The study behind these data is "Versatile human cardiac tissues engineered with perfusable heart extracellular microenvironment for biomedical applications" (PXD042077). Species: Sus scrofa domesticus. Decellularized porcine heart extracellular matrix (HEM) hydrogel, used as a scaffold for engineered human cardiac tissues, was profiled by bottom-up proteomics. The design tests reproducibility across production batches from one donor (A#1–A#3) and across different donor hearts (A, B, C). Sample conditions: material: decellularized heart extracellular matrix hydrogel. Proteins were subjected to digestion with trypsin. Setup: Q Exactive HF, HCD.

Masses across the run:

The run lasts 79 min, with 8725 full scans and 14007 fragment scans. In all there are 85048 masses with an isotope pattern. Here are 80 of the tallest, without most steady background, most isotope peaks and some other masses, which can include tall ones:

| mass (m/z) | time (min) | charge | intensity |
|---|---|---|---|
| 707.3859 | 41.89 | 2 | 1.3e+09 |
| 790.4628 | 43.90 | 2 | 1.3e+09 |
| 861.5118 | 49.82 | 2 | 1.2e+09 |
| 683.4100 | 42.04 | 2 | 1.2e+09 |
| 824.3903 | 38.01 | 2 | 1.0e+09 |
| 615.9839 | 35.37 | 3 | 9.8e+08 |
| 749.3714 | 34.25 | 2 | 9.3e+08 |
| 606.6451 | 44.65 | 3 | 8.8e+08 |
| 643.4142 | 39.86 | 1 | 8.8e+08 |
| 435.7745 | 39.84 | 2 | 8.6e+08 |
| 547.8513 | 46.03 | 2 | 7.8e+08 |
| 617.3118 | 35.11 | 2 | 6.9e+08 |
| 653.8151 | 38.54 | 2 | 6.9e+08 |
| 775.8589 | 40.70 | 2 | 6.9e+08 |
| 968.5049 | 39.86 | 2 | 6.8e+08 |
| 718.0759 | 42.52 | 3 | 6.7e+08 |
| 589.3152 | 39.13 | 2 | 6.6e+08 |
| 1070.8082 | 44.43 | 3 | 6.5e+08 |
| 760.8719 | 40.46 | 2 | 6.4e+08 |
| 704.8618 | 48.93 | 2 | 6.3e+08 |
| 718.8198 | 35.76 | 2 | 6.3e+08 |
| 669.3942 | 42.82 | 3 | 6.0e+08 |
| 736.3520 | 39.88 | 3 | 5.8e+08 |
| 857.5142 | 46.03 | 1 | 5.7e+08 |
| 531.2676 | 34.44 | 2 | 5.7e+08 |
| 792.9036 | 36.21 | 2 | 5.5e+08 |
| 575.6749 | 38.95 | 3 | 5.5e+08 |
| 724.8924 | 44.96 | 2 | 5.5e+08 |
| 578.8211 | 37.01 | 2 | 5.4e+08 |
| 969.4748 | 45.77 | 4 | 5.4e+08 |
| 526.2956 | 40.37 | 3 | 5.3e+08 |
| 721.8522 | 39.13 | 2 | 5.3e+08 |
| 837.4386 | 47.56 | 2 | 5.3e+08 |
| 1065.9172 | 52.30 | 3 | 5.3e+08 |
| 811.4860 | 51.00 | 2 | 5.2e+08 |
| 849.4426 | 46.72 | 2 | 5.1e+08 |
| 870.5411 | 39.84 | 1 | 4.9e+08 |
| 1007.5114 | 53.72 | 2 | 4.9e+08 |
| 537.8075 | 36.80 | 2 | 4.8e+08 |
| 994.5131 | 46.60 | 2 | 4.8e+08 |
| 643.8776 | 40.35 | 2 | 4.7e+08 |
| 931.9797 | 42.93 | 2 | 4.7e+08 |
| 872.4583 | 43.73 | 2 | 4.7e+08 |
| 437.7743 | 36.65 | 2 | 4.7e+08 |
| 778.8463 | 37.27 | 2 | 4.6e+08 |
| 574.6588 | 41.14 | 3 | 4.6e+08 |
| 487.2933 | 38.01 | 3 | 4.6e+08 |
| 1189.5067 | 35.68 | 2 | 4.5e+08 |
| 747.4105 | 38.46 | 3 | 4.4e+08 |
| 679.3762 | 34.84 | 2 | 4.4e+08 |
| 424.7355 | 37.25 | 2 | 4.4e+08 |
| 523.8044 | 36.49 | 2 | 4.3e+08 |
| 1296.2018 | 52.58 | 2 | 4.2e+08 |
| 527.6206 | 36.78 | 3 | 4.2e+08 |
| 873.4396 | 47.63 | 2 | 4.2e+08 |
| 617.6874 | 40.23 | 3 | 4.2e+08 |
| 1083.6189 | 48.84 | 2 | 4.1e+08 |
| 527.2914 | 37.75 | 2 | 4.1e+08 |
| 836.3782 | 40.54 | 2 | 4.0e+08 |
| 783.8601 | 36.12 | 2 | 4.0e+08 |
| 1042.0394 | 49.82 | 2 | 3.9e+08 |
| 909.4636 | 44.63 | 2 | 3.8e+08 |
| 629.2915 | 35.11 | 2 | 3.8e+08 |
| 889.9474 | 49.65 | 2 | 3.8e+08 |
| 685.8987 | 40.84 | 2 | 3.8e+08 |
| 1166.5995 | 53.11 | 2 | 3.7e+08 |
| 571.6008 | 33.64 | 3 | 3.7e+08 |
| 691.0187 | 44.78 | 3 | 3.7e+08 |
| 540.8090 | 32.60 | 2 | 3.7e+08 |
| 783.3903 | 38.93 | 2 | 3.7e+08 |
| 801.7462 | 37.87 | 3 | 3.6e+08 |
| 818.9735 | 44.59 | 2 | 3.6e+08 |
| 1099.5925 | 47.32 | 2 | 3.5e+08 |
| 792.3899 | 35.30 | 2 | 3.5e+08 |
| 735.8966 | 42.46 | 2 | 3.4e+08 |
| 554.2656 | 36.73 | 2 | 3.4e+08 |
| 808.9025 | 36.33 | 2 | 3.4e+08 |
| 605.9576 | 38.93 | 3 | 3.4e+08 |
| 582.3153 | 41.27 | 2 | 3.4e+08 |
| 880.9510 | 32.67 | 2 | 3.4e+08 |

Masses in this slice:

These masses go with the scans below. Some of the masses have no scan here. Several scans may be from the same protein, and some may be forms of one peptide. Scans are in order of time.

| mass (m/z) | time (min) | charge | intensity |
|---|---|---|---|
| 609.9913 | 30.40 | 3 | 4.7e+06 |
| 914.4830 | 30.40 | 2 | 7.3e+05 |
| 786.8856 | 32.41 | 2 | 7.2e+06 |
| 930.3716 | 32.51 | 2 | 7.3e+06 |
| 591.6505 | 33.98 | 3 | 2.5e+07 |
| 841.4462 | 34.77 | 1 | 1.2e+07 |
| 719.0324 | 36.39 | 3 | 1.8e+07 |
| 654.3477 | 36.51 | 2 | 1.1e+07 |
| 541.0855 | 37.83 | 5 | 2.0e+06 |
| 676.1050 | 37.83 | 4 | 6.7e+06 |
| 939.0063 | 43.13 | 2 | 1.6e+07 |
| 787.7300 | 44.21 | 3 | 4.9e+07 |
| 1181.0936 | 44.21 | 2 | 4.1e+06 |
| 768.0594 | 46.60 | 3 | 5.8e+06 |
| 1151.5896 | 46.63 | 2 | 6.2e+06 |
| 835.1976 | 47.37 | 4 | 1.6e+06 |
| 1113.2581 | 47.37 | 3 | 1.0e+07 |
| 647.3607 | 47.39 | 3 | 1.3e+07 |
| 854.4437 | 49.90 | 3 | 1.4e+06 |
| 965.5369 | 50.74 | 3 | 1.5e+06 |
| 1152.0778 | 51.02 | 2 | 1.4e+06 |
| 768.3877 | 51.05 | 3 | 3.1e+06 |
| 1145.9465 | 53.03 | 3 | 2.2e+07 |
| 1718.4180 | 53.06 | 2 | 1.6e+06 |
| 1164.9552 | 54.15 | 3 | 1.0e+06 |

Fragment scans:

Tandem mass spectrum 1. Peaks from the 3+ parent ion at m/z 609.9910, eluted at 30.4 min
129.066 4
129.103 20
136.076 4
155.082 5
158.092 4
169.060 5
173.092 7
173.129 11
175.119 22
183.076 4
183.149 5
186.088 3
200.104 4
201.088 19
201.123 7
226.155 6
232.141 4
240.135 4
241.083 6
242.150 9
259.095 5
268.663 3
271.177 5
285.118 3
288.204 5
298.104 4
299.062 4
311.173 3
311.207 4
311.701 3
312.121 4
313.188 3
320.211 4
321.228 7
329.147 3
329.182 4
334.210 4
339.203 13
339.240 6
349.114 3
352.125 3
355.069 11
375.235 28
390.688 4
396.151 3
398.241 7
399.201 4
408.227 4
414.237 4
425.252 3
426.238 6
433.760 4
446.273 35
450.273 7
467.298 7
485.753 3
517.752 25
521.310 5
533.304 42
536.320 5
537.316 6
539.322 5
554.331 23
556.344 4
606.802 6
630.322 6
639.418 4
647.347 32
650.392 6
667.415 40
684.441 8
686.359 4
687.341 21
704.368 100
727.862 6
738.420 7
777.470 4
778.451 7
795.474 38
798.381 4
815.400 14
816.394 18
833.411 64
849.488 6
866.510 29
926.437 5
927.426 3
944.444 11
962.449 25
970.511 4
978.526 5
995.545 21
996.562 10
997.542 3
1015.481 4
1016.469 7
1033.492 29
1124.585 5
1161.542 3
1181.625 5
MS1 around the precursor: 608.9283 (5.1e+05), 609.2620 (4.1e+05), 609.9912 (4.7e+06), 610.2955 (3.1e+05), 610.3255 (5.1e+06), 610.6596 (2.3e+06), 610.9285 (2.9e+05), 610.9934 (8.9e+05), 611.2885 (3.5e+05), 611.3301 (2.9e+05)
Assignment: KPLQSLQAEEGNSASLR
Match confidence: 0.99
Protein: non-specific serine/threonine protein kinase (A0A8D1NFF7)
Matched peaks:
  158.092 y_1-NH3
  173.092 int. AE-CO
  173.129 int. SL-CO
  175.119 y_1
  183.076 int. AE-H2O
  200.104 int. QA
  201.088 int. AE
  201.123 int. SL
  226.155 b_2
  241.083 int. EE-H2O
  242.150 int. LQ
  259.095 int. EE
  268.663 b_5-H2O^2
  271.177 y_2-NH3
  288.204 y_2
  311.173 int. LQS-H2O
  313.188 int. LQA
  321.228 b_3-H2O
  329.147 int. QAE
  329.182 int. LQS
  334.210 b_6^2
  339.203 int. PLQ
  339.240 b_3
  375.235 y_3
  398.241 b_7^2
  426.238 int. PLQS
  433.760 b_8^2
  446.273 y_4
  450.273 b_4-NH3
  467.298 b_4
  533.304 y_5
  536.320 b_5-H2O
  539.322 int. PLQSL
  554.331 b_5
  630.322 y_6-NH3
  639.418 a_6
  647.347 y_6
  650.392 b_6-NH3
  667.415 b_6
  686.359 y_7-H2O
  687.341 y_7-NH3
  704.368 y_7
  777.470 b_7-H2O
  778.451 b_7-NH3
  795.474 b_7
  815.400 y_8-H2O
  833.411 y_8
  849.488 b_8-NH3
  866.510 b_8
  944.444 y_9-H2O
  962.449 y_9
  978.526 b_9-NH3
  995.545 b_9
  1015.481 y_10-H2O
  1016.469 y_10-NH3
  1033.492 y_10
  1124.585 b_10
  1161.542 y_11
  1181.625 b_11

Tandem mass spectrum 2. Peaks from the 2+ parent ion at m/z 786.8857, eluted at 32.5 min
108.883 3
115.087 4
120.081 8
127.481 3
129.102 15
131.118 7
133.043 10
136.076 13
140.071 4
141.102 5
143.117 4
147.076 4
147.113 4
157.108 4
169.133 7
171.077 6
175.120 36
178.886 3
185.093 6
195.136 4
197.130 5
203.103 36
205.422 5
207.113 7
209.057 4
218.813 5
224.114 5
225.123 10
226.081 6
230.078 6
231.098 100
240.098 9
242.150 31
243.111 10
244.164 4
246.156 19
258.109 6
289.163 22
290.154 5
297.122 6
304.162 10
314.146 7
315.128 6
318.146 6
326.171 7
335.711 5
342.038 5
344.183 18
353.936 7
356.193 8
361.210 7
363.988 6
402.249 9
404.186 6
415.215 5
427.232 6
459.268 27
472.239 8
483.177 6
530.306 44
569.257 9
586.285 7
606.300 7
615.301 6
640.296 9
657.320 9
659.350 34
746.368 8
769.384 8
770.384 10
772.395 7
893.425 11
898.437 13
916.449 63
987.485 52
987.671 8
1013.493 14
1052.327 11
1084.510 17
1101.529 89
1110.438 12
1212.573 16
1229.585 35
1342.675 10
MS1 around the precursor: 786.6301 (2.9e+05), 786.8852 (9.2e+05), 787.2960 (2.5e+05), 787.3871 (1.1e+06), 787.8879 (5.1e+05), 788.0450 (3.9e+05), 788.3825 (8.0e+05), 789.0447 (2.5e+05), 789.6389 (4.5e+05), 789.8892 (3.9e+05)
Assignment: TELQNAEQEAGGVAR
Match confidence: 0.99
Protein: non-specific serine/threonine protein kinase (A0A8D1NFF7)
Matched peaks:
  157.108 y_1-H2O
  175.120 y_1
  203.103 a_2
  231.098 b_2
  240.098 int. EQ-H2O
  242.150 int. LQ
  243.111 int. QN
  246.156 y_2
  258.109 int. EQ
  297.122 int. NAE-H2O
  314.146 int. QNA
  315.128 int. NAE
  326.171 b_3-H2O
  344.183 b_3
  356.193 int. LQN
  402.249 y_4
  427.232 int. LQNA
  459.268 y_5
  472.239 b_4
  530.306 y_6
  569.257 b_5-NH3
  586.285 b_5
  606.300 y_12-H2O^2
  615.301 y_12^2
  640.296 b_6-NH3
  657.320 b_6
  659.350 y_7
  770.384 y_8-NH3
  898.437 y_9-H2O
  916.449 y_9
  987.485 y_10
  1084.510 y_11-NH3
  1101.529 y_11
  1212.573 y_12-NH3
  1229.585 y_12
  1342.675 y_13

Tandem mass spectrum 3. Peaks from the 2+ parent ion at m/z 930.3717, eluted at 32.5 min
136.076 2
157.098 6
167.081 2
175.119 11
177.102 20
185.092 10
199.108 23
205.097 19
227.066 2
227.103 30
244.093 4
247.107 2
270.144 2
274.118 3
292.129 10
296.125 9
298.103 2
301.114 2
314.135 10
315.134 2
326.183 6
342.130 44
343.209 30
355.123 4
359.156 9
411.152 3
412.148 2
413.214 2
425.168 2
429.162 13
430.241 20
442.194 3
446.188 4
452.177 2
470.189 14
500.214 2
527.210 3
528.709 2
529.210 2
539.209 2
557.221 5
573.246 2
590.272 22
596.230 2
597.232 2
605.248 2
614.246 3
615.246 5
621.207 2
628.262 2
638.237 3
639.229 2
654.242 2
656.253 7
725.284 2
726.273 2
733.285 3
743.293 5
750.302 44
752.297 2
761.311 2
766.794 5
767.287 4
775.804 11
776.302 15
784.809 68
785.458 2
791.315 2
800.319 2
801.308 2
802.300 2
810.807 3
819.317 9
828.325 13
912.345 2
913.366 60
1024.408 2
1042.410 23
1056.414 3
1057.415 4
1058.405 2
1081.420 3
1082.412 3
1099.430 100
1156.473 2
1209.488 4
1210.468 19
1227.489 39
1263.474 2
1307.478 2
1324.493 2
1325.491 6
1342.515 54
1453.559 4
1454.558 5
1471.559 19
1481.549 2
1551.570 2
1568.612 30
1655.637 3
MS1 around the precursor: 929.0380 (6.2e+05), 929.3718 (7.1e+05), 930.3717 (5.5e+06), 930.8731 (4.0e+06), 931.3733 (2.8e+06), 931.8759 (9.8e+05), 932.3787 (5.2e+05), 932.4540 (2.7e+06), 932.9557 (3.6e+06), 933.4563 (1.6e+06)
Assignment: GFSPEDQGEYC(cam)C(cam)SPAR
Match confidence: 0.99
Protein: non-specific serine/threonine protein kinase (A0A8D1NFF7)
Matched peaks:
  136.076 Y immonium
  157.098 int. SP-CO
  167.081 int. SP-H2O
  175.119 y_1
  177.102 a_2
  185.092 int. SP
  199.108 int. PE-CO
  205.097 b_2
  227.103 int. PE
  244.093 int. DQ
  274.118 b_3-H2O
  292.129 b_3
  296.125 int. SPE-H2O
  301.114 int. DQG
  314.135 int. SPE
  326.183 y_3-NH3
  342.130 int. PED
  343.209 y_3
  413.214 y_4-NH3
  429.162 int. SPED
  430.241 y_4
  470.189 int. PEDQ
  500.214 b_5-H2O
  527.210 int. PEDQG
  573.246 y_5-NH3
  590.272 y_5
  605.248 y_10-H2O^2
  614.246 y_10^2
  615.246 b_6-H2O
  656.253 int. PEDQGE
  743.293 b_7-H2O
  750.302 y_6
  761.311 b_7
  775.804 y_13-H2O^2
  776.302 y_13-NH3^2
  784.809 y_13^2
  800.319 b_8-H2O
  801.308 b_8-NH3
  819.317 y_14-H2O^2
  828.325 y_14^2
  913.366 y_7
  1024.408 y_8-H2O
  1042.410 y_8
  1081.420 y_9-H2O
  1082.412 y_9-NH3
  1099.430 y_9
  1209.488 y_10-H2O
  1210.468 y_10-NH3
  1227.489 y_10
  1325.491 y_11-NH3
  1342.515 y_11
  1453.559 y_12-H2O
  1454.558 y_12-H2O isotope
  1471.559 y_12
  1568.612 y_13
  1655.637 y_14

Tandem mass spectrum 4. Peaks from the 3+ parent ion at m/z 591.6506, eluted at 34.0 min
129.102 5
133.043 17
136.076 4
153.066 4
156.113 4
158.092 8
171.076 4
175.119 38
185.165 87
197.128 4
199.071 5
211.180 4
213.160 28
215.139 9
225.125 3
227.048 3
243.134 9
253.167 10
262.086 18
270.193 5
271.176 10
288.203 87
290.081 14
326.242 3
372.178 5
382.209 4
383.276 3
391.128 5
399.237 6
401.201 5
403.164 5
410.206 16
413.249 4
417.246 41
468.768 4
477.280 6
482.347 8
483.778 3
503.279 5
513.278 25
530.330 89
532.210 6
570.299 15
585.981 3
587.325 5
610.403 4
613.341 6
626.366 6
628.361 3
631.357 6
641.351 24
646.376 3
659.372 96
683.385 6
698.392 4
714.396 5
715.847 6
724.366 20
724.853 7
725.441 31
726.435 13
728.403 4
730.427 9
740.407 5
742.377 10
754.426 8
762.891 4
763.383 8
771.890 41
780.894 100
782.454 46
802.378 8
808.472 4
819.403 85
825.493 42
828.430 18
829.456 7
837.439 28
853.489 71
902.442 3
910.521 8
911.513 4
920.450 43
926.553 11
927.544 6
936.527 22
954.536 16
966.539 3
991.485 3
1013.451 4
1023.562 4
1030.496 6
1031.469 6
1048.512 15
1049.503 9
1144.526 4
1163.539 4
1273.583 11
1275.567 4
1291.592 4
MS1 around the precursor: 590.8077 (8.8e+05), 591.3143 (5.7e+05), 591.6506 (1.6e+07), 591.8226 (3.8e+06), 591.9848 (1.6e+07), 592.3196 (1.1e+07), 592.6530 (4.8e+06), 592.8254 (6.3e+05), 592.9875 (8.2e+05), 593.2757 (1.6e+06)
Assignment: VILRQDGATC(cam)ELEIR
Match confidence: 0.99
Protein: non-specific serine/threonine protein kinase (A0A8D1NFF7)
Matched peaks:
  133.043 C(cam) immonium
  158.092 y_1-NH3
  175.119 y_1
  185.165 a_2
  213.160 b_2
  215.139 int. EL-CO
  225.125 int. EL-H2O
  243.134 int. EL
  262.086 int. TC(cam)
  270.193 y_2-H2O
  271.176 y_2-NH3
  288.203 y_2
  290.081 int. C(cam)E
  326.242 b_3
  372.178 int. ELE
  383.276 int. ILR
  391.128 int. TC(cam)E
  399.237 y_3-H2O
  401.201 y_6-H2O^2
  403.164 int. C(cam)EL
  410.206 y_6^2
  417.246 y_3
  468.768 b_9-H2O^2
  482.347 b_4
  513.278 int. LRQD
  530.330 y_4
  532.210 int. C(cam)ELE
  610.403 b_5
  659.372 y_5
  771.890 y_13-H2O^2
  780.894 y_13^2
  782.454 b_7
  802.378 y_6-NH3
  819.403 y_6
  825.493 a_8
  828.430 y_14-H2O^2
  837.439 y_14^2
  853.489 b_8
  902.442 y_7-H2O
  920.450 y_7
  936.527 b_9-H2O
  954.536 b_9
  991.485 y_8
  1030.496 y_9-H2O
  1048.512 y_9
  1163.539 y_10
  1273.583 y_11-H2O
  1291.592 y_11

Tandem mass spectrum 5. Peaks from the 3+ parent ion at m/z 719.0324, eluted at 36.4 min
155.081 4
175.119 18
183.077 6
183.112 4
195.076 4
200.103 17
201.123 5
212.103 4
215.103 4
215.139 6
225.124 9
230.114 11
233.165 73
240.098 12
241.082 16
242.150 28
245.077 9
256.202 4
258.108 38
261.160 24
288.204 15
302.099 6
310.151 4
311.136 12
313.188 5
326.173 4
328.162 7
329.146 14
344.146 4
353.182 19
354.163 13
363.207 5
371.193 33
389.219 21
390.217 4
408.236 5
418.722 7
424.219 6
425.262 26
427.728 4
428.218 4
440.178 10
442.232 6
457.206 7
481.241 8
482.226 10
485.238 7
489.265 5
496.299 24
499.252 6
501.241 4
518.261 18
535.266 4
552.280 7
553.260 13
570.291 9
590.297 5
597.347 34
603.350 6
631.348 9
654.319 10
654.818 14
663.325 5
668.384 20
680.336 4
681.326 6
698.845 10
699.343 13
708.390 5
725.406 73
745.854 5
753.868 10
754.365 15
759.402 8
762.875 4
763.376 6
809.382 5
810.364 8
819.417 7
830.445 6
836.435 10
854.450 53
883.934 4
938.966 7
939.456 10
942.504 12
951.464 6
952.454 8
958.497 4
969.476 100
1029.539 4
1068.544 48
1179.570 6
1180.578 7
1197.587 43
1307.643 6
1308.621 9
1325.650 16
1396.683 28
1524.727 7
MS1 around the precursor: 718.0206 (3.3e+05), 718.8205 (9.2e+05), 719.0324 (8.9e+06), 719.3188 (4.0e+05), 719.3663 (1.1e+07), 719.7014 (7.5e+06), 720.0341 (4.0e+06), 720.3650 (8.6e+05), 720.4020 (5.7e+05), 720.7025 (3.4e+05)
Assignment: FLQELQAQEVDEGATAHLR
Match confidence: 0.99
Protein: non-specific serine/threonine protein kinase (A0A8D1NFF7)
Matched peaks:
  175.119 y_1
  200.103 int. QA
  212.103 int. GAT-H2O
  215.103 int. VD
  230.114 int. GAT
  233.165 a_2
  240.098 int. QE-H2O
  242.150 int. LQ
  245.077 int. DE
  258.108 int. QE
  261.160 b_2
  288.204 y_2
  302.099 int. DEG
  310.151 int. TAH
  311.136 int. AQE-H2O
  313.188 int. LQA
  328.162 int. QAQ
  329.146 int. AQE
  344.146 int. EVD
  353.182 int. LQE-H2O
  363.207 y_7^2
  371.193 int. LQE
  389.219 b_3
  408.236 y_3-NH3
  418.722 y_8-H2O^2
  425.262 y_3
  427.728 y_8^2
  442.232 int. ELQA
  457.206 int. QAQE
  485.238 y_9^2
  496.299 y_4
  499.252 int. QELQ
  518.261 b_4
  590.297 y_11-H2O^2
  597.347 y_5
  603.350 a_5
  631.348 b_5
  654.319 y_12-H2O^2
  654.818 y_12-NH3^2
  663.325 y_12^2
  668.384 y_6
  698.845 y_13^2
  699.343 y_13^2 isotope
  725.406 y_7
  753.868 y_14-H2O^2
  754.365 y_14-NH3^2
  759.402 b_6
  762.875 y_14^2
  763.376 y_14^2 isotope
  819.417 y_15^2
  830.445 b_7
  836.435 y_8-H2O
  854.450 y_8
  883.934 y_16^2
  938.966 y_17-H2O^2
  939.456 y_17-NH3^2
  951.464 y_9-H2O
  952.454 y_9-NH3
  958.497 b_8
  969.476 y_9
  1068.544 y_10
  1179.570 y_11-H2O
  1180.578 y_11-H2O isotope
  1197.587 y_11
  1307.643 y_12-H2O
  1308.621 y_12-NH3
  1325.650 y_12
  1396.683 y_13

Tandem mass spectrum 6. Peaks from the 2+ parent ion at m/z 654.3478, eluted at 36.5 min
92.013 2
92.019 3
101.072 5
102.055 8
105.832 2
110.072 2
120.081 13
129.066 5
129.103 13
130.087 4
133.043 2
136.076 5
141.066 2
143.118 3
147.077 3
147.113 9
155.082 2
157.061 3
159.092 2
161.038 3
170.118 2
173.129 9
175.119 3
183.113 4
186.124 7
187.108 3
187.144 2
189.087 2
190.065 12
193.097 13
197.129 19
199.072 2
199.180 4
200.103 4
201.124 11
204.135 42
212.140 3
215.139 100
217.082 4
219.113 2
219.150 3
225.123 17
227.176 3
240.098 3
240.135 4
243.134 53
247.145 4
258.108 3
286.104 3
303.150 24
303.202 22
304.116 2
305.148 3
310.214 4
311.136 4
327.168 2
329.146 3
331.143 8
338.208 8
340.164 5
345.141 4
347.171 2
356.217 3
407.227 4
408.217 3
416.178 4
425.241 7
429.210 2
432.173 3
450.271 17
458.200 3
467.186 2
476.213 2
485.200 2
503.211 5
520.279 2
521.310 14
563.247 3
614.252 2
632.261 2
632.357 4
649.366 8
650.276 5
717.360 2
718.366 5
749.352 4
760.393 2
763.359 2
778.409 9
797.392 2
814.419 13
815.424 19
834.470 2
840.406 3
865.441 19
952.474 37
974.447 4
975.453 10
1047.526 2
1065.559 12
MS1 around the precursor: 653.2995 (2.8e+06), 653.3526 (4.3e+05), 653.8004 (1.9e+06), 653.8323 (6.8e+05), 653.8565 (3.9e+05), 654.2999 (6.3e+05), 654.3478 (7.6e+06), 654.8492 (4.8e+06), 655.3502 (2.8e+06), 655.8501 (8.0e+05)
Assignment: ELLSSEQAFVGK
Match confidence: 0.99
Protein: non-specific serine/threonine protein kinase (A0A8D1NFF7)
Matched peaks:
  101.072 Q immonium
  102.055 a_1
  120.081 F immonium
  129.103 y_1-H2O
  130.087 y_1-NH3
  147.113 y_1
  173.129 int. LS-CO
  183.113 int. LS-H2O
  186.124 y_2-H2O
  187.108 y_2-NH3
  189.087 int. SE-CO
  199.072 int. SE-H2O
  199.180 int. LL-CO
  200.103 int. QA
  201.124 int. LS
  204.135 y_2
  215.139 a_2
  217.082 int. SE
  219.113 int. AF
  219.150 int. FV-CO
  225.123 b_2-H2O
  227.176 int. LL
  240.098 int. EQ-H2O
  243.134 b_2
  247.145 int. FV
  258.108 int. EQ
  286.104 int. SSE-H2O
  303.202 y_3
  304.116 int. SSE
  311.136 int. EQA-H2O
  329.146 int. EQA
  338.208 b_3-H2O
  345.141 int. SEQ
  347.171 int. QAF
  356.217 b_3
  416.178 int. SEQA
  425.241 b_4-H2O
  432.173 int. SSEQ
  450.271 y_4
  476.213 int. EQAF
  521.310 y_5
  649.366 y_6
  760.393 y_7-H2O
  778.409 y_7
  840.406 b_8-H2O
  865.441 y_8
  952.474 y_9
  1065.559 y_10

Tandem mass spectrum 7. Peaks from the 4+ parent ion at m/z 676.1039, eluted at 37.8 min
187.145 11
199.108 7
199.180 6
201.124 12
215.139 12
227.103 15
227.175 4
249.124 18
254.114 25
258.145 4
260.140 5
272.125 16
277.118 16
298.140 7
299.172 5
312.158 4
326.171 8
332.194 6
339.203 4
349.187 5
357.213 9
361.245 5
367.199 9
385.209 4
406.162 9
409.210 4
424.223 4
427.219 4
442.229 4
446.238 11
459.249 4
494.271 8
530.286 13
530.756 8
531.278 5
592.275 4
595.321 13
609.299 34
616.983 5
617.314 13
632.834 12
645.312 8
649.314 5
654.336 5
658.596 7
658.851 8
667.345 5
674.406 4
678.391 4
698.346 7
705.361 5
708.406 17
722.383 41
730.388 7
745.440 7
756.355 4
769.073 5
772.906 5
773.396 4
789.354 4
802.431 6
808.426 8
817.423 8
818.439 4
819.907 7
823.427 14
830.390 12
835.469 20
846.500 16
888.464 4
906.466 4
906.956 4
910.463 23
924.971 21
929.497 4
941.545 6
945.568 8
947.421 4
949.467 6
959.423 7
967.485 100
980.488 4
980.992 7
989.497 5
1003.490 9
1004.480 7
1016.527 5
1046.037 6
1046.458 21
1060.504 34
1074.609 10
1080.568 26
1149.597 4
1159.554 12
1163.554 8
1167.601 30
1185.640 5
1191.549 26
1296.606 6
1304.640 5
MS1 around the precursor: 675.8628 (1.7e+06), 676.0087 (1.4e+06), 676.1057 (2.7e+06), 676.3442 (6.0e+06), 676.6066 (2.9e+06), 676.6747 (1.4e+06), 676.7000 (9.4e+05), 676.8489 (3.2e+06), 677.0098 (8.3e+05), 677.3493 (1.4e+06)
Assignment: APEVTILEPLKDVHLSEGQDAHFR
Match confidence: 0.99
Protein: non-specific serine/threonine protein kinase (A0A8D1NFF7)
Matched peaks:
  298.140 b_3
  459.249 y_3
  530.286 y_4
  616.983 y_16^3
  645.312 y_5
  698.346 y_12^2
  756.355 y_6-NH3
  769.073 y_20^3
  819.907 y_14^2
  830.390 y_7
  835.469 b_8-H2O
  924.971 y_16^2
  959.423 y_8
  980.488 y_17-H2O^2
  980.992 y_17-NH3^2
  989.497 y_17^2
  1046.037 y_18^2
  1046.458 y_9
  1159.554 y_10
  1296.606 y_11

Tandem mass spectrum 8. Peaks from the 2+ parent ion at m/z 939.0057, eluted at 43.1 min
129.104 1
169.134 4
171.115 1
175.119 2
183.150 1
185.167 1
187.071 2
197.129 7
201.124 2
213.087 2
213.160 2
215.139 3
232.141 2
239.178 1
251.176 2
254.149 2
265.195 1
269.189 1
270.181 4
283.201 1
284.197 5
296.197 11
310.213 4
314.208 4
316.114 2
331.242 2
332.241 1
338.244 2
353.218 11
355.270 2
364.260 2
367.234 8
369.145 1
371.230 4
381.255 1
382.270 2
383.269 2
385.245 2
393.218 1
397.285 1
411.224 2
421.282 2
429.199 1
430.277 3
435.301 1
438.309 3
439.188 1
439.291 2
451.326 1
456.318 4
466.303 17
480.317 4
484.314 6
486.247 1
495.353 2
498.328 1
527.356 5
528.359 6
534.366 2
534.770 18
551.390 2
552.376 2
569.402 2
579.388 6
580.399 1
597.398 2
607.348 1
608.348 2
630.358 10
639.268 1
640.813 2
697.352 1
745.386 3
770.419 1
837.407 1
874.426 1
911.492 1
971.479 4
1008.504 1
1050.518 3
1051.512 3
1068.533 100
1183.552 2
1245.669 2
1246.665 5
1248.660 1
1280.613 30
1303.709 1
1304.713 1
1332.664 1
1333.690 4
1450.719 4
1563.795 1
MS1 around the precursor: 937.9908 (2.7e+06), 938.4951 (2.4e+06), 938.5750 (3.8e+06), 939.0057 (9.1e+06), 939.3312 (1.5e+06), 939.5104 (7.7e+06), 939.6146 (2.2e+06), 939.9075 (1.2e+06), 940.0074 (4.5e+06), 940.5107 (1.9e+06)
Assignment: LTVLGLPDPPEDAEVVGR
Match confidence: 0.99
Protein: non-specific serine/threonine protein kinase (A0A8D1NFF7)
Matched peaks:
  175.119 y_1
  187.071 int. DA
  197.129 b_2-H2O
  201.124 int. TV
  213.087 int. PD
  213.160 int. VL
  215.139 b_2
  232.141 y_2
  270.181 int. VLG
  284.197 int. LGL
  296.197 b_3-H2O
  314.208 b_3
  316.114 int. EDA
  371.230 int. TVLG
  430.277 y_4
  456.318 a_5
  466.303 b_5-H2O
  484.314 b_5
  486.247 y_9^2
  534.770 y_10^2
  569.402 a_6
  579.388 b_6-H2O
  597.398 b_6
  630.358 y_6
  640.813 y_12^2
  697.352 y_13^2
  745.386 y_7
  874.426 y_8
  971.479 y_9
  1050.518 y_10-H2O
  1051.512 y_10-NH3
  1068.533 y_10
  1183.552 y_11
  1280.613 y_12
  1450.719 y_14
  1563.795 y_15

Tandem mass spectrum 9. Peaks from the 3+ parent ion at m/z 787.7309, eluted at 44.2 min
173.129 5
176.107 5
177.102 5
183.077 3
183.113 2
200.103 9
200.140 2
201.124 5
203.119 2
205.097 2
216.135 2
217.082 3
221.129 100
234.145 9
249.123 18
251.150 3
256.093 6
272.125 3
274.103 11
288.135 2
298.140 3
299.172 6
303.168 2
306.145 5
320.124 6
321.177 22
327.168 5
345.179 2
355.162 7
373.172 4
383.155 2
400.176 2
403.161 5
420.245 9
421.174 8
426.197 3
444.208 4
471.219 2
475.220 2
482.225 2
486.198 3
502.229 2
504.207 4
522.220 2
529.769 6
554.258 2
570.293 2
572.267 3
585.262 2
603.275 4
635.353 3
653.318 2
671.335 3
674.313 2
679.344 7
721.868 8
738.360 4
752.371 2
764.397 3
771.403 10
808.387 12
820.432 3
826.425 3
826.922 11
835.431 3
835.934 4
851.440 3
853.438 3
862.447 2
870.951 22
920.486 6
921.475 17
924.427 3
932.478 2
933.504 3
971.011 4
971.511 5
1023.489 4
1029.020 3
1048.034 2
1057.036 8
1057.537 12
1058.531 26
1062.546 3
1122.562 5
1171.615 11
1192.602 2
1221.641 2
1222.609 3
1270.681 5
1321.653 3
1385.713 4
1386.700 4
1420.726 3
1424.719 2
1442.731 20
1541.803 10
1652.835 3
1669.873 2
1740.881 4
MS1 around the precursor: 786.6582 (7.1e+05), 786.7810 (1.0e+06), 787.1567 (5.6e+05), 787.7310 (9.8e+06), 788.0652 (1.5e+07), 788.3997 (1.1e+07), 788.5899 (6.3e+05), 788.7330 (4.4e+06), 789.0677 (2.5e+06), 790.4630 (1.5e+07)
Assignment: TFGDTVAQVGDVLHLEC(cam)VVSSK
Match confidence: 0.99
Protein: non-specific serine/threonine protein kinase (A0A8D1NFF7)
Matched peaks:
  173.129 int. TV-CO
  177.102 int. FG-CO
  183.113 int. TV-H2O
  200.103 int. AQ
  201.124 int. TV
  205.097 int. FG
  216.135 y_2-H2O
  217.082 int. DT
  221.129 a_2
  234.145 y_2
  249.123 b_2
  251.150 int. LH
  256.093 int. GDT-H2O
  272.125 int. VGD
  274.103 int. GDT
  288.135 b_3-H2O
  299.172 int. VAQ
  303.168 y_3-H2O
  306.145 b_3
  320.124 int. FGD
  321.177 y_3
  373.172 int. GDTV
  403.161 b_4-H2O
  420.245 y_4
  421.174 b_4
  504.207 b_5-H2O
  522.220 b_5
  529.769 y_9^2
  603.275 b_6-H2O
  674.313 b_7-H2O
  679.344 y_6
  721.868 y_13^2
  771.403 y_14^2
  808.387 y_7
  826.425 y_15-H2O^2
  826.922 y_15-NH3^2
  835.431 y_15^2
  835.934 y_15^2 isotope
  870.951 y_16^2
  920.486 y_17^2
  921.475 y_8
  971.011 y_18^2
  971.511 y_18^2 isotope
  1048.034 y_20-H2O^2
  1057.036 y_20^2
  1057.537 y_20^2 isotope
  1058.531 y_9
  1171.615 y_10
  1270.681 y_11
  1385.713 y_12
  1424.719 y_13-H2O
  1442.731 y_13
  1541.803 y_14
  1652.835 y_15-NH3
  1669.873 y_15
  1740.881 y_16

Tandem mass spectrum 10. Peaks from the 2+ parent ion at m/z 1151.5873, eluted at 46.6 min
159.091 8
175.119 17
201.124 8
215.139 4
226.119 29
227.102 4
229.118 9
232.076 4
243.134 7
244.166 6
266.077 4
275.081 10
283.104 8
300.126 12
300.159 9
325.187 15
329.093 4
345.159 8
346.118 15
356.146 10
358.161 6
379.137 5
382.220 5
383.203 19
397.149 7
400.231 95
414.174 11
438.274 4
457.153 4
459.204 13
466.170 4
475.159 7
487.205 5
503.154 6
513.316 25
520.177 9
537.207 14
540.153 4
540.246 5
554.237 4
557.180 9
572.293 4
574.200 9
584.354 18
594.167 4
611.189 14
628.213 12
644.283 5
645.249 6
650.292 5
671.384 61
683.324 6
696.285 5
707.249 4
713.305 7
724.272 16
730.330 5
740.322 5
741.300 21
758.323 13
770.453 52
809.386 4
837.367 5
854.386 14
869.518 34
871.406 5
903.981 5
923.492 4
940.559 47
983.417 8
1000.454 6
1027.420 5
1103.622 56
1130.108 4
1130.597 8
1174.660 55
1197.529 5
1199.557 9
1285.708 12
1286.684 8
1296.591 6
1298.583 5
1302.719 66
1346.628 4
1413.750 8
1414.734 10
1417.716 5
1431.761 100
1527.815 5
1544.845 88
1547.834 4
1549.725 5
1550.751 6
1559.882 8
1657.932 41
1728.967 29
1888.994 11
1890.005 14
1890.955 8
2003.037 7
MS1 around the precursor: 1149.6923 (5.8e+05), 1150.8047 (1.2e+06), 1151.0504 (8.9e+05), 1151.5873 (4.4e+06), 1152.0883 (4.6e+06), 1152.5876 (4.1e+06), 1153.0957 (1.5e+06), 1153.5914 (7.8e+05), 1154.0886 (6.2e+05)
Assignment: NGQNC(cam)ALLEQAYAVVSALPQR
Match confidence: 0.99
Protein: non-specific serine/threonine protein kinase (A0A8D1NFF7)
Matched peaks:
  175.119 y_1
  215.139 int. LE-CO
  226.119 int. PQ
  232.076 int. C(cam)A
  243.134 int. LE
  275.081 int. NC(cam)
  283.104 b_3-NH3
  345.159 int. C(cam)AL
  346.118 int. NC(cam)A
  382.220 y_3-H2O
  383.203 y_3-NH3
  397.149 b_4-NH3
  400.231 y_3
  414.174 b_4
  459.204 int. NC(cam)AL
  513.316 y_4
  557.180 b_5-NH3
  574.200 b_5
  584.354 y_5
  628.213 b_6-NH3
  671.384 y_6
  730.330 a_7
  740.322 b_7-H2O
  741.300 b_7-NH3
  758.323 b_7
  770.453 y_7
  854.386 b_8-NH3
  869.518 y_8
  871.406 b_8
  940.559 y_9
  1000.454 b_9
  1103.622 y_10
  1174.660 y_11
  1199.557 b_11
  1302.719 y_12
  1413.750 y_13-H2O
  1414.734 y_13-NH3
  1431.761 y_13
  1527.815 y_14-NH3
  1544.845 y_14
  1657.932 y_15
  1728.967 y_16
  1888.994 y_17
  1890.005 y_17 isotope
  2003.037 y_18

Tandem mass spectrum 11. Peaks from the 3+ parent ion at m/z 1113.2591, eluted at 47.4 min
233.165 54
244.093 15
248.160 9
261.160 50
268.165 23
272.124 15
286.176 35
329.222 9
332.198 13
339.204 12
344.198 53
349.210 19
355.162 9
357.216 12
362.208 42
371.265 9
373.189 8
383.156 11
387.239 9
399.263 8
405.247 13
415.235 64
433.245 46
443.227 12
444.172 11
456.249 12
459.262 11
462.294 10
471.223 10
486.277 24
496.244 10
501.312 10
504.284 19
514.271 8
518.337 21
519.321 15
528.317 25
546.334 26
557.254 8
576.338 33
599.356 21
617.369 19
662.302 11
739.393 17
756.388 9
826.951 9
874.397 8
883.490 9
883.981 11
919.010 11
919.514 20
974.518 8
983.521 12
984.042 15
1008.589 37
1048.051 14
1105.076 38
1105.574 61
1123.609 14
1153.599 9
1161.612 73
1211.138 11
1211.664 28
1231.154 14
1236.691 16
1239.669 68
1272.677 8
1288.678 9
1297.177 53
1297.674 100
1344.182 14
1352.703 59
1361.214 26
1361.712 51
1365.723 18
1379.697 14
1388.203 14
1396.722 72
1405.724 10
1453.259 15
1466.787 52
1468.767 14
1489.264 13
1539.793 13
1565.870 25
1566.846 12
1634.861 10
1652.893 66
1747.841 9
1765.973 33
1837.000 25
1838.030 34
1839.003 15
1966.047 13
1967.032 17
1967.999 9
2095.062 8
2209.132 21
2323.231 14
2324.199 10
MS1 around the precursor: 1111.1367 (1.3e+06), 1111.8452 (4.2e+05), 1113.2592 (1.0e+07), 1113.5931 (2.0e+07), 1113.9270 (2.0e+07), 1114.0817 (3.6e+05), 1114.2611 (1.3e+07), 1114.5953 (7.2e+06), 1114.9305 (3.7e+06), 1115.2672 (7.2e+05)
Assignment: FLTALAQDGVINEEAISVTELDRIYGGLTTK
Match confidence: 0.99
Protein: Programmed cell death 6-interacting protein (PDCD6IP, A0A8D0Q6H0)
Matched peaks:
  233.165 a_2
  244.093 int. QD
  248.160 y_2
  261.160 b_2
  268.165 int. LTA-H2O
  272.124 int. DGV
  286.176 int. LTA
  344.198 b_3-H2O
  349.210 y_3
  357.216 int. TALA
  362.208 b_3
  399.263 int. LTAL
  405.247 a_4
  415.235 b_4-H2O
  433.245 b_4
  444.172 int. NEEA
  456.249 int. VINE
  462.294 y_4
  501.312 y_5-H2O
  518.337 a_5
  519.321 y_5
  528.317 b_5-H2O
  546.334 b_5
  576.338 y_6
  599.356 b_6-H2O
  617.369 b_6
  739.393 y_7
  826.951 y_15^2
  883.490 y_16^2
  919.010 y_17^2
  919.514 y_17^2 isotope
  974.518 y_18-H2O^2
  983.521 y_18^2
  1008.589 y_9
  1048.051 y_19^2
  1105.076 y_20^2
  1105.574 y_20^2 isotope
  1123.609 y_10
  1161.612 y_21^2
  1211.138 y_22^2
  1231.154 y_23-NH3^2
  1236.691 y_11
  1239.669 y_23^2
  1288.678 y_24-NH3^2
  1297.177 y_24^2
  1297.674 y_24^2 isotope
  1352.703 y_25-NH3^2
  1361.214 y_25^2
  1361.712 y_25^2 isotope
  1365.723 y_12
  1388.203 y_26-NH3^2
  1396.722 y_26^2
  1453.259 y_27^2
  1466.787 y_13
  1565.870 y_14
  1634.861 y_15-H2O
  1652.893 y_15
  1765.973 y_16
  1837.000 y_17
  1966.047 y_18
  2095.062 y_19
  2209.132 y_20

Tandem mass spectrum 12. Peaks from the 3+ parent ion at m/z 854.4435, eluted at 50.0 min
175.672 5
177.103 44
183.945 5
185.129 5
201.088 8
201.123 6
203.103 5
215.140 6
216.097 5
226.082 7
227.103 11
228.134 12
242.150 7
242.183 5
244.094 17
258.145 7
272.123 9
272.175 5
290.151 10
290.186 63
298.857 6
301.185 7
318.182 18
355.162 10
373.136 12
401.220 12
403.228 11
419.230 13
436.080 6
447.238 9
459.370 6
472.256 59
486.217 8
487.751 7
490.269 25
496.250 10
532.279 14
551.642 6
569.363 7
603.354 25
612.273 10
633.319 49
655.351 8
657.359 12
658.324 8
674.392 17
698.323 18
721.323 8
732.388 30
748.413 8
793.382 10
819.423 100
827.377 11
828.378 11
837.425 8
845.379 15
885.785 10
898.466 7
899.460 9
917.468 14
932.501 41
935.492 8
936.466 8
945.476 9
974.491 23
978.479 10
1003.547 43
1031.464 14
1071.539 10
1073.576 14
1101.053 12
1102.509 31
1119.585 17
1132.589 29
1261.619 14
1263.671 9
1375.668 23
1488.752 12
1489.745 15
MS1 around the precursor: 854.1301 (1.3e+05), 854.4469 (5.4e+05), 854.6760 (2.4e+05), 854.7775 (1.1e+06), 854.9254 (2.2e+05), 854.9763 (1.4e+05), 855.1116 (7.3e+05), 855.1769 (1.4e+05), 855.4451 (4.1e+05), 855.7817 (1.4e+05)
Assignment: (cam)-FLTALAQDGVINEEAISVTELDR
Match confidence: 0.70
Other possibilities: other (0.30)
Protein: Programmed cell death 6-interacting protein (PDCD6IP, A0A8D0Q6H0), if the peptide is right
Matched peaks:
  177.103 a_1
  185.129 int. AL
  201.088 int. EA
  201.123 int. IS
  215.140 int. LT
  216.097 int. QD-CO
  228.134 int. IN
  244.094 int. QD
  272.123 int. DGV
  290.151 y_2
  290.186 a_2
  318.182 b_2
  373.136 int. NEE
  401.220 b_3-H2O
  403.228 y_3
  419.230 b_3
  472.256 b_4-H2O
  490.269 b_4
  532.279 y_4
  603.354 b_5
  633.319 y_5
  674.392 b_6
  732.388 y_6
  819.423 y_7
  899.460 b_8-H2O
  917.468 b_8
  932.501 y_8
  974.491 b_9
  1003.547 y_9
  1073.576 b_10
  1132.589 y_10
  1261.619 y_11
  1375.668 y_12
  1488.752 y_13
  1489.745 y_13 isotope

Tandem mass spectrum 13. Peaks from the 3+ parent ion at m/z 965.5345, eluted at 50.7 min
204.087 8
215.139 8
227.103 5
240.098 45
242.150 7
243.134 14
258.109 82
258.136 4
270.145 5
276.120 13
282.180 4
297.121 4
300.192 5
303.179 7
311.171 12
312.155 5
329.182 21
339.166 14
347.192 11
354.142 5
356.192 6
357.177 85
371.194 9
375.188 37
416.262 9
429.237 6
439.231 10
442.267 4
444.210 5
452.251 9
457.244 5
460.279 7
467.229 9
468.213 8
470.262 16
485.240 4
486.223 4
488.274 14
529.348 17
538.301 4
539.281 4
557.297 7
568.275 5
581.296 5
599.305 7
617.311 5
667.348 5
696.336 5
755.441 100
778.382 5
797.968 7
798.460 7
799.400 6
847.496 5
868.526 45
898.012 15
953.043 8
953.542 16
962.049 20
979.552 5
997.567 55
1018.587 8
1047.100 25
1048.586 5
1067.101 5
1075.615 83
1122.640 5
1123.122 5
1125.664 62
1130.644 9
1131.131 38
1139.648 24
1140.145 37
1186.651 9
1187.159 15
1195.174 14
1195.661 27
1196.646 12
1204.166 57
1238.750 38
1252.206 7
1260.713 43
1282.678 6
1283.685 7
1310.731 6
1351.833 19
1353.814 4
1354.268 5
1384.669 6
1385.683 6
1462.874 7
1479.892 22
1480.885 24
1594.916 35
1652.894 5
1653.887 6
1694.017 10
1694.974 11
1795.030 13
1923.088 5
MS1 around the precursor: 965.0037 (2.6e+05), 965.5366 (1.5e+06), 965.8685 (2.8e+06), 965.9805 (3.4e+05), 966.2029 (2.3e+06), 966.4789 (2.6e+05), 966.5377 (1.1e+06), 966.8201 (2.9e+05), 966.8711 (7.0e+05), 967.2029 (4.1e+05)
Assignment: STSVIEQGGIQTVDQLIKELPELLQR
Match confidence: 0.99
Protein: Programmed cell death 6-interacting protein (PDCD6IP, A0A8D0Q6H0)
Matched peaks:
  215.139 int. IE-CO
  227.103 int. PE
  242.150 int. IQ
  243.134 int. IE
  258.109 b_3-H2O
  276.120 b_3
  282.180 int. SVI-H2O
  300.192 int. SVI
  303.179 y_2
  311.171 int. QTV-H2O
  329.182 int. QTV
  347.192 a_4
  356.192 int. QGGI
  357.177 b_4-H2O
  371.194 int. IEQ
  375.188 b_4
  416.262 y_3
  429.237 int. SVIE
  442.267 int. IQTV
  444.210 int. QTVD
  460.279 a_5
  470.262 b_5-H2O
  488.274 b_5
  529.348 y_4
  599.305 b_6-H2O
  617.311 b_6
  755.441 y_6
  797.968 y_13^2
  847.496 y_14^2
  868.526 y_7
  898.012 y_15^2
  953.043 y_16-H2O^2
  953.542 y_16-NH3^2
  962.049 y_16^2
  979.552 y_8-H2O
  997.567 y_8
  1018.587 y_17^2
  1047.100 y_18^2
  1067.101 y_19-NH3^2
  1075.615 y_19^2
  1125.664 y_9
  1130.644 y_20-H2O^2
  1131.131 y_20-NH3^2
  1139.648 y_20^2
  1140.145 y_20^2 isotope
  1195.174 y_21-H2O^2
  1195.661 y_21-NH3^2
  1204.166 y_21^2
  1238.750 y_10
  1252.206 y_22-NH3^2
  1260.713 y_22^2
  1282.678 b_13-H2O
  1283.685 b_13-H2O isotope
  1351.833 y_11
  1462.874 y_12-NH3
  1479.892 y_12
  1480.885 y_12 isotope
  1594.916 y_13
  1795.030 y_15
  1923.088 y_16

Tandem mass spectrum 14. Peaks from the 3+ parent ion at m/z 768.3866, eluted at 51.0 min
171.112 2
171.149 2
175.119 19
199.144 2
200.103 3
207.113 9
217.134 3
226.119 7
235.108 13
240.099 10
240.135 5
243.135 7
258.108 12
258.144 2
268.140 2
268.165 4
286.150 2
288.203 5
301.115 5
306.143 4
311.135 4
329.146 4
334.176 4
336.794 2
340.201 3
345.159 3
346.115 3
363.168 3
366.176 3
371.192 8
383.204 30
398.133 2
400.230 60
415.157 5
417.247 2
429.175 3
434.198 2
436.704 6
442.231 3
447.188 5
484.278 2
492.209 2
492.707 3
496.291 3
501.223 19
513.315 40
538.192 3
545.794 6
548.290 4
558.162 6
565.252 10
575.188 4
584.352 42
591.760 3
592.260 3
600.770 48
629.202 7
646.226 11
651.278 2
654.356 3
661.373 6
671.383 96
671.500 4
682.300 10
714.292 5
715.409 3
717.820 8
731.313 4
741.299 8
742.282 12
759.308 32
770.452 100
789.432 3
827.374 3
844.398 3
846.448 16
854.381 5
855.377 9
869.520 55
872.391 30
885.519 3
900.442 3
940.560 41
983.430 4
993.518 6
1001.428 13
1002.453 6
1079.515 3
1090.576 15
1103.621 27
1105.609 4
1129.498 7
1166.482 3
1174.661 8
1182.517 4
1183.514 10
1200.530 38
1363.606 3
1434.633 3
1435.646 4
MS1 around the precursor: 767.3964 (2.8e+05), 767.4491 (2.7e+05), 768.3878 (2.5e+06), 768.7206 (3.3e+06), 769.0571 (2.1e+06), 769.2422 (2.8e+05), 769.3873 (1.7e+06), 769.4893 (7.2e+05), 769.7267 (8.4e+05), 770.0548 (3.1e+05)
Against scan 10, this peptide measures about 0.98 Da heavier. Recurring here: that scan's y_4, y_5, y_6, y_7, y_8, y_9, y_10 and y_11. Moved by the same mass: scan 10's b_4 to 415.157, b_5 to 575.188, b_7 to 759.308, b_8 to 872.391, b_9 to 1001.428.
Assignment: N(deam)GQNC(cam)ALLEQAYAVVSALPQR
Match confidence: 0.95
Protein: non-specific serine/threonine protein kinase (A0A8D1NFF7)
Matched peaks:
  171.112 int. AV
  171.149 int. VV-CO
  175.119 y_1
  199.144 int. VV
  200.103 int. QA
  207.113 int. AY-CO
  226.119 int. PQ
  235.108 int. AY
  240.099 int. EQ-H2O
  240.135 int. VSA-H2O
  243.135 int. LE
  258.108 int. EQ
  258.144 int. VSA
  286.150 y_2-NH3
  301.115 b_3
  306.143 int. AYA
  311.135 int. EQA-H2O
  329.146 int. EQA
  334.176 int. YAV
  345.159 int. C(cam)AL
  346.115 int. NC(cam)A
  363.168 int. QAY
  371.192 int. LEQ
  383.204 y_3-NH3
  398.133 b_4-NH3
  400.230 y_3
  415.157 b_4
  442.231 int. LEQA
  484.278 int. LLEQ
  492.209 int. EQAY
  496.291 y_4-NH3
  513.315 y_4
  558.162 b_5-NH3
  575.188 b_5
  584.352 y_5
  629.202 b_6-NH3
  646.226 b_6
  654.356 y_6-NH3
  671.383 y_6
  731.313 a_7
  741.299 b_7-H2O
  742.282 b_7-NH3
  759.308 b_7
  770.452 y_7
  844.398 a_8
  854.381 b_8-H2O
  869.520 y_8
  872.391 b_8
  940.560 y_9
  983.430 b_9-H2O
  993.518 y_18-NH3^2
  1001.428 b_9
  1103.621 y_10
  1129.498 b_10
  1174.661 y_11
  1182.517 b_11-H2O
  1183.514 b_11-NH3
  1200.530 b_11
  1363.606 b_12
  1434.633 b_13
  1435.646 b_13 isotope

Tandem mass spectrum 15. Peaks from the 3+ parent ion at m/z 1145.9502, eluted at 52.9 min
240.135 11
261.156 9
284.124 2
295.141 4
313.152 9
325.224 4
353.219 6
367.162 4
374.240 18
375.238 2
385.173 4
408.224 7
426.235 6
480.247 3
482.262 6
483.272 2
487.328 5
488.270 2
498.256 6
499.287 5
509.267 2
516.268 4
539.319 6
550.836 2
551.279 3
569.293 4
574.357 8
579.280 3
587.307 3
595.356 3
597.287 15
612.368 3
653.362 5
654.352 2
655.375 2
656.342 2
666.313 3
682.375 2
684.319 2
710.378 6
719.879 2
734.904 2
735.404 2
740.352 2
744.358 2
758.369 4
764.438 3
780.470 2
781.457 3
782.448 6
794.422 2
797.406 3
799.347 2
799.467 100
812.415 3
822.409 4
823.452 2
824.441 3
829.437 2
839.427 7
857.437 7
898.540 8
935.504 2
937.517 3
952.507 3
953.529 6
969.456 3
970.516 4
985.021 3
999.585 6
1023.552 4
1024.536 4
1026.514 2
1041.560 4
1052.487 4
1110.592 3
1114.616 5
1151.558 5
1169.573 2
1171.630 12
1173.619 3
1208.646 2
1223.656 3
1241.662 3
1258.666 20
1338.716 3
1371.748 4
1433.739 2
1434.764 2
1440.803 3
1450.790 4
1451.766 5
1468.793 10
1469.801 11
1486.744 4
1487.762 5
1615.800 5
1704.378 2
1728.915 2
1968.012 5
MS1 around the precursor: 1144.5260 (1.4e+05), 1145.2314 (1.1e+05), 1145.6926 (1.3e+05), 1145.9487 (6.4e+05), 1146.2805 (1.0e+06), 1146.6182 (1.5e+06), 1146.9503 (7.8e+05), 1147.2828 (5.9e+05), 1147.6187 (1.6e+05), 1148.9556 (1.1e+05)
Assignment: EATTLANGVLASLNLPAAIEDISGDTVPQSILNK
Match confidence: 0.99
Protein: Programmed cell death 6-interacting protein (PDCD6IP, A0A8D0Q6H0)
Matched peaks:
  240.135 int. PAA
  261.156 y_2
  284.124 b_3-H2O
  295.141 int. PQS-H2O
  313.152 int. PQS
  353.219 int. LPAA
  374.240 y_3
  385.173 b_4-H2O
  426.235 int. TVPQ
  482.262 int. PAAIE
  487.328 y_4
  488.270 a_5
  498.256 b_5-H2O
  516.268 b_5
  539.319 int. PQSIL
  569.293 b_6-H2O
  574.357 y_5
  587.307 b_6
  597.287 int. PAAIED
  653.362 int. PQSILN
  684.319 b_7-NH3
  740.352 b_8-H2O
  758.369 b_8
  781.457 y_7-H2O
  782.448 y_7-NH3
  799.467 y_7
  829.437 a_9
  839.427 b_9-H2O
  857.437 b_9
  898.540 y_8
  952.507 b_10-H2O
  970.516 b_10
  999.585 y_9
  1023.552 b_11-H2O
  1024.536 b_11-NH3
  1041.560 b_11
  1110.592 b_12-H2O
  1114.616 y_10
  1171.630 y_11
  1223.656 b_13-H2O
  1241.662 b_13
  1258.666 y_12
  1371.748 y_13
  1440.803 a_15
  1450.790 b_15-H2O
  1451.766 b_15-NH3
  1468.793 b_15
  1469.801 b_15 isotope
  1615.800 y_15
  1728.915 y_16
  1968.012 y_19

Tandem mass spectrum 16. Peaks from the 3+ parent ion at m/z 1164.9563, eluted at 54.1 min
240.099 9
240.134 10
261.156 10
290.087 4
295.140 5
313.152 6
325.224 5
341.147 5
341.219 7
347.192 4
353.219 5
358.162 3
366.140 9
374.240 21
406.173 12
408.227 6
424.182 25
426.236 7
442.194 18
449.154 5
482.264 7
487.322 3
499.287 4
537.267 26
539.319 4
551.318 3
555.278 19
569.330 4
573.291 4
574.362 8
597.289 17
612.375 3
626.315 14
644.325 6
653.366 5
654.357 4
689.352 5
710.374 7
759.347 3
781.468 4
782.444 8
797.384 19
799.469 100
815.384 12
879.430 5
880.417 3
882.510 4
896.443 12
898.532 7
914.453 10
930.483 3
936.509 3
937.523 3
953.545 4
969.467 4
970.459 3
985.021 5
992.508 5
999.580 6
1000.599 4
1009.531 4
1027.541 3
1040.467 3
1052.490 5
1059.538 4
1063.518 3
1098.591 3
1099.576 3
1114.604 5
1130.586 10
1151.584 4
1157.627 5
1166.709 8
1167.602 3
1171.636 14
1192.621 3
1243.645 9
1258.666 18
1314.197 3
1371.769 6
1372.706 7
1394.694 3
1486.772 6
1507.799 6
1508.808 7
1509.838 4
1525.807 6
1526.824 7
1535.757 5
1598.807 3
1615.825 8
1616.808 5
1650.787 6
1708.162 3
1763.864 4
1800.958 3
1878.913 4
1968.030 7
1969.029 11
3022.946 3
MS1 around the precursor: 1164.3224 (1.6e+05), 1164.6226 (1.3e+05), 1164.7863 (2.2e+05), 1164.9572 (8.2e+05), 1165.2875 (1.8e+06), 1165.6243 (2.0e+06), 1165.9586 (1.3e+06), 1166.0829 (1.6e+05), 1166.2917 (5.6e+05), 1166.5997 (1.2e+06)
Relative to scan 15, the neutral mass is about 57.02 Da heavier. Shared peaks include scan 15's y_8, y_9, y_10, y_11, y_12, y_13, y_15 and y_19. Shifted by that mass: that scan's b_5 to 573.291, b_6 to 644.325, b_8 to 815.384, b_9 to 914.453, b_10 to 1027.541.
Assignment: (cam)-EATTLANGVLASLNLPAAIEDISGDTVPQSILNK
Match confidence: 0.60
Other possibilities: E(cam)ATTLANGVLASLNLPAAIEDISGDTVPQSILNK (0.05); other (0.35)
Protein: Programmed cell death 6-interacting protein (PDCD6IP, A0A8D0Q6H0), if the peptide is right
Matched peaks, assuming the first:
  240.099 b_2-H2O
  240.134 int. PAA
  261.156 y_2
  295.140 int. PQS-H2O
  313.152 int. PQS
  341.147 b_3-H2O
  341.219 int. LNL
  353.219 int. LPAA
  358.162 int. IED
  374.240 y_3
  426.236 int. TVPQ
  442.194 b_4-H2O
  482.264 int. PAAIE
  487.322 y_4
  539.319 int. PQSIL
  555.278 b_5-H2O
  573.291 b_5
  574.362 y_5
  597.289 int. PAAIED
  626.315 b_6-H2O
  644.325 b_6
  653.366 int. PQSILN
  781.468 y_7-H2O
  782.444 y_7-NH3
  797.384 b_8-H2O
  799.469 y_7
  815.384 b_8
  896.443 b_9-H2O
  898.532 y_8
  914.453 b_9
  999.580 y_9
  1009.531 b_10-H2O
  1027.541 b_10
  1098.591 b_11
  1114.604 y_10
  1167.602 b_12-H2O
  1171.636 y_11
  1258.666 y_12
  1371.769 y_13
  1486.772 y_14
  1507.799 b_15-H2O
  1508.808 b_15-NH3
  1525.807 b_15
  1598.807 y_15-NH3
  1615.825 y_15
  1968.030 y_19
  1969.029 y_19 isotope

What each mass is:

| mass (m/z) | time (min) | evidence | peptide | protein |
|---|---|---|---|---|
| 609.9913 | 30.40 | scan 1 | KPLQSLQAEEGNSASLR | non-specific serine/threonine protein kinase (A0A8D1NFF7) |
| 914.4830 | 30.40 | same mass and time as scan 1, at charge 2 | KPLQSLQAEEGNSASLR | non-specific serine/threonine protein kinase (A0A8D1NFF7) |
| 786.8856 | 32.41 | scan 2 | TELQNAEQEAGGVAR | non-specific serine/threonine protein kinase (A0A8D1NFF7) |
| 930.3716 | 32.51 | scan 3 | GFSPEDQGEYC(cam)C(cam)SPAR | non-specific serine/threonine protein kinase (A0A8D1NFF7) |
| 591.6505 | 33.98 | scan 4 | VILRQDGATC(cam)ELEIR | non-specific serine/threonine protein kinase (A0A8D1NFF7) |
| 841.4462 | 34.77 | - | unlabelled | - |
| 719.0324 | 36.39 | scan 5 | FLQELQAQEVDEGATAHLR | non-specific serine/threonine protein kinase (A0A8D1NFF7) |
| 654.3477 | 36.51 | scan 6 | ELLSSEQAFVGK | non-specific serine/threonine protein kinase (A0A8D1NFF7) |
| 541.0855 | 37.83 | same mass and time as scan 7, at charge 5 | APEVTILEPLKDVHLSEGQDAHFR | non-specific serine/threonine protein kinase (A0A8D1NFF7) |
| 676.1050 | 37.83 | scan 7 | APEVTILEPLKDVHLSEGQDAHFR | non-specific serine/threonine protein kinase (A0A8D1NFF7) |
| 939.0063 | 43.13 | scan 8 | LTVLGLPDPPEDAEVVGR | non-specific serine/threonine protein kinase (A0A8D1NFF7) |
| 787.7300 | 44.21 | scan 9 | TFGDTVAQVGDVLHLEC(cam)VVSSK | non-specific serine/threonine protein kinase (A0A8D1NFF7) |
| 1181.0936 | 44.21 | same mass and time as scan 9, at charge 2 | TFGDTVAQVGDVLHLEC(cam)VVSSK | non-specific serine/threonine protein kinase (A0A8D1NFF7) |
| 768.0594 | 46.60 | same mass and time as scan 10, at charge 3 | NGQNC(cam)ALLEQAYAVVSALPQR | non-specific serine/threonine protein kinase (A0A8D1NFF7) |
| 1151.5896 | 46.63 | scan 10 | NGQNC(cam)ALLEQAYAVVSALPQR | non-specific serine/threonine protein kinase (A0A8D1NFF7) |
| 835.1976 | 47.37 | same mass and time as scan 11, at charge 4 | FLTALAQDGVINEEAISVTELDRIYGGLTTK | PDCD6IP |
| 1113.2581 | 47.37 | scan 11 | FLTALAQDGVINEEAISVTELDRIYGGLTTK | PDCD6IP |
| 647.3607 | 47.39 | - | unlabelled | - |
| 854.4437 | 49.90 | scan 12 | (cam)-FLTALAQDGVINEEAISVTELDR (uncertain) | PDCD6IP, if the peptide is right |
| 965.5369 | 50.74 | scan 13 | STSVIEQGGIQTVDQLIKELPELLQR | PDCD6IP |
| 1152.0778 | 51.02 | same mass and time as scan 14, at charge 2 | N(deam)GQNC(cam)ALLEQAYAVVSALPQR | non-specific serine/threonine protein kinase (A0A8D1NFF7) |
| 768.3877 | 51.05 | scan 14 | N(deam)GQNC(cam)ALLEQAYAVVSALPQR | non-specific serine/threonine protein kinase (A0A8D1NFF7) |
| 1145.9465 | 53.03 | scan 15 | EATTLANGVLASLNLPAAIEDISGDTVPQSILNK | PDCD6IP |
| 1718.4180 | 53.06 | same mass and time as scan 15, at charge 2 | EATTLANGVLASLNLPAAIEDISGDTVPQSILNK | PDCD6IP |
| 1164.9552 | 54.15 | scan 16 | (cam)-EATTLANGVLASLNLPAAIEDISGDTVPQSILNK (uncertain) | PDCD6IP, if the peptide is right |

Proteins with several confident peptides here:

- Scans 1, 2, 3, 4, 5, 6, 7, 8, 9, 10 and 14: 10 peptides of non-specific serine/threonine protein kinase (A0A8D1NFF7). These scans cover residues 3909-3923, 4461-4477, 4552-4570, 4643-4657, 4818-4841, 5093-5110, 5258-5273, 5474-5495, 6255-6266 and 6408-6428 of its 7155 residues.
- Scans 11, 13 and 15: 3 peptides of Programmed cell death 6-interacting protein (PDCD6IP, A0A8D0Q6H0). These scans cover residues 392-451 and 589-619 of its 885 residues. Scans 12 and 16 may belong here too.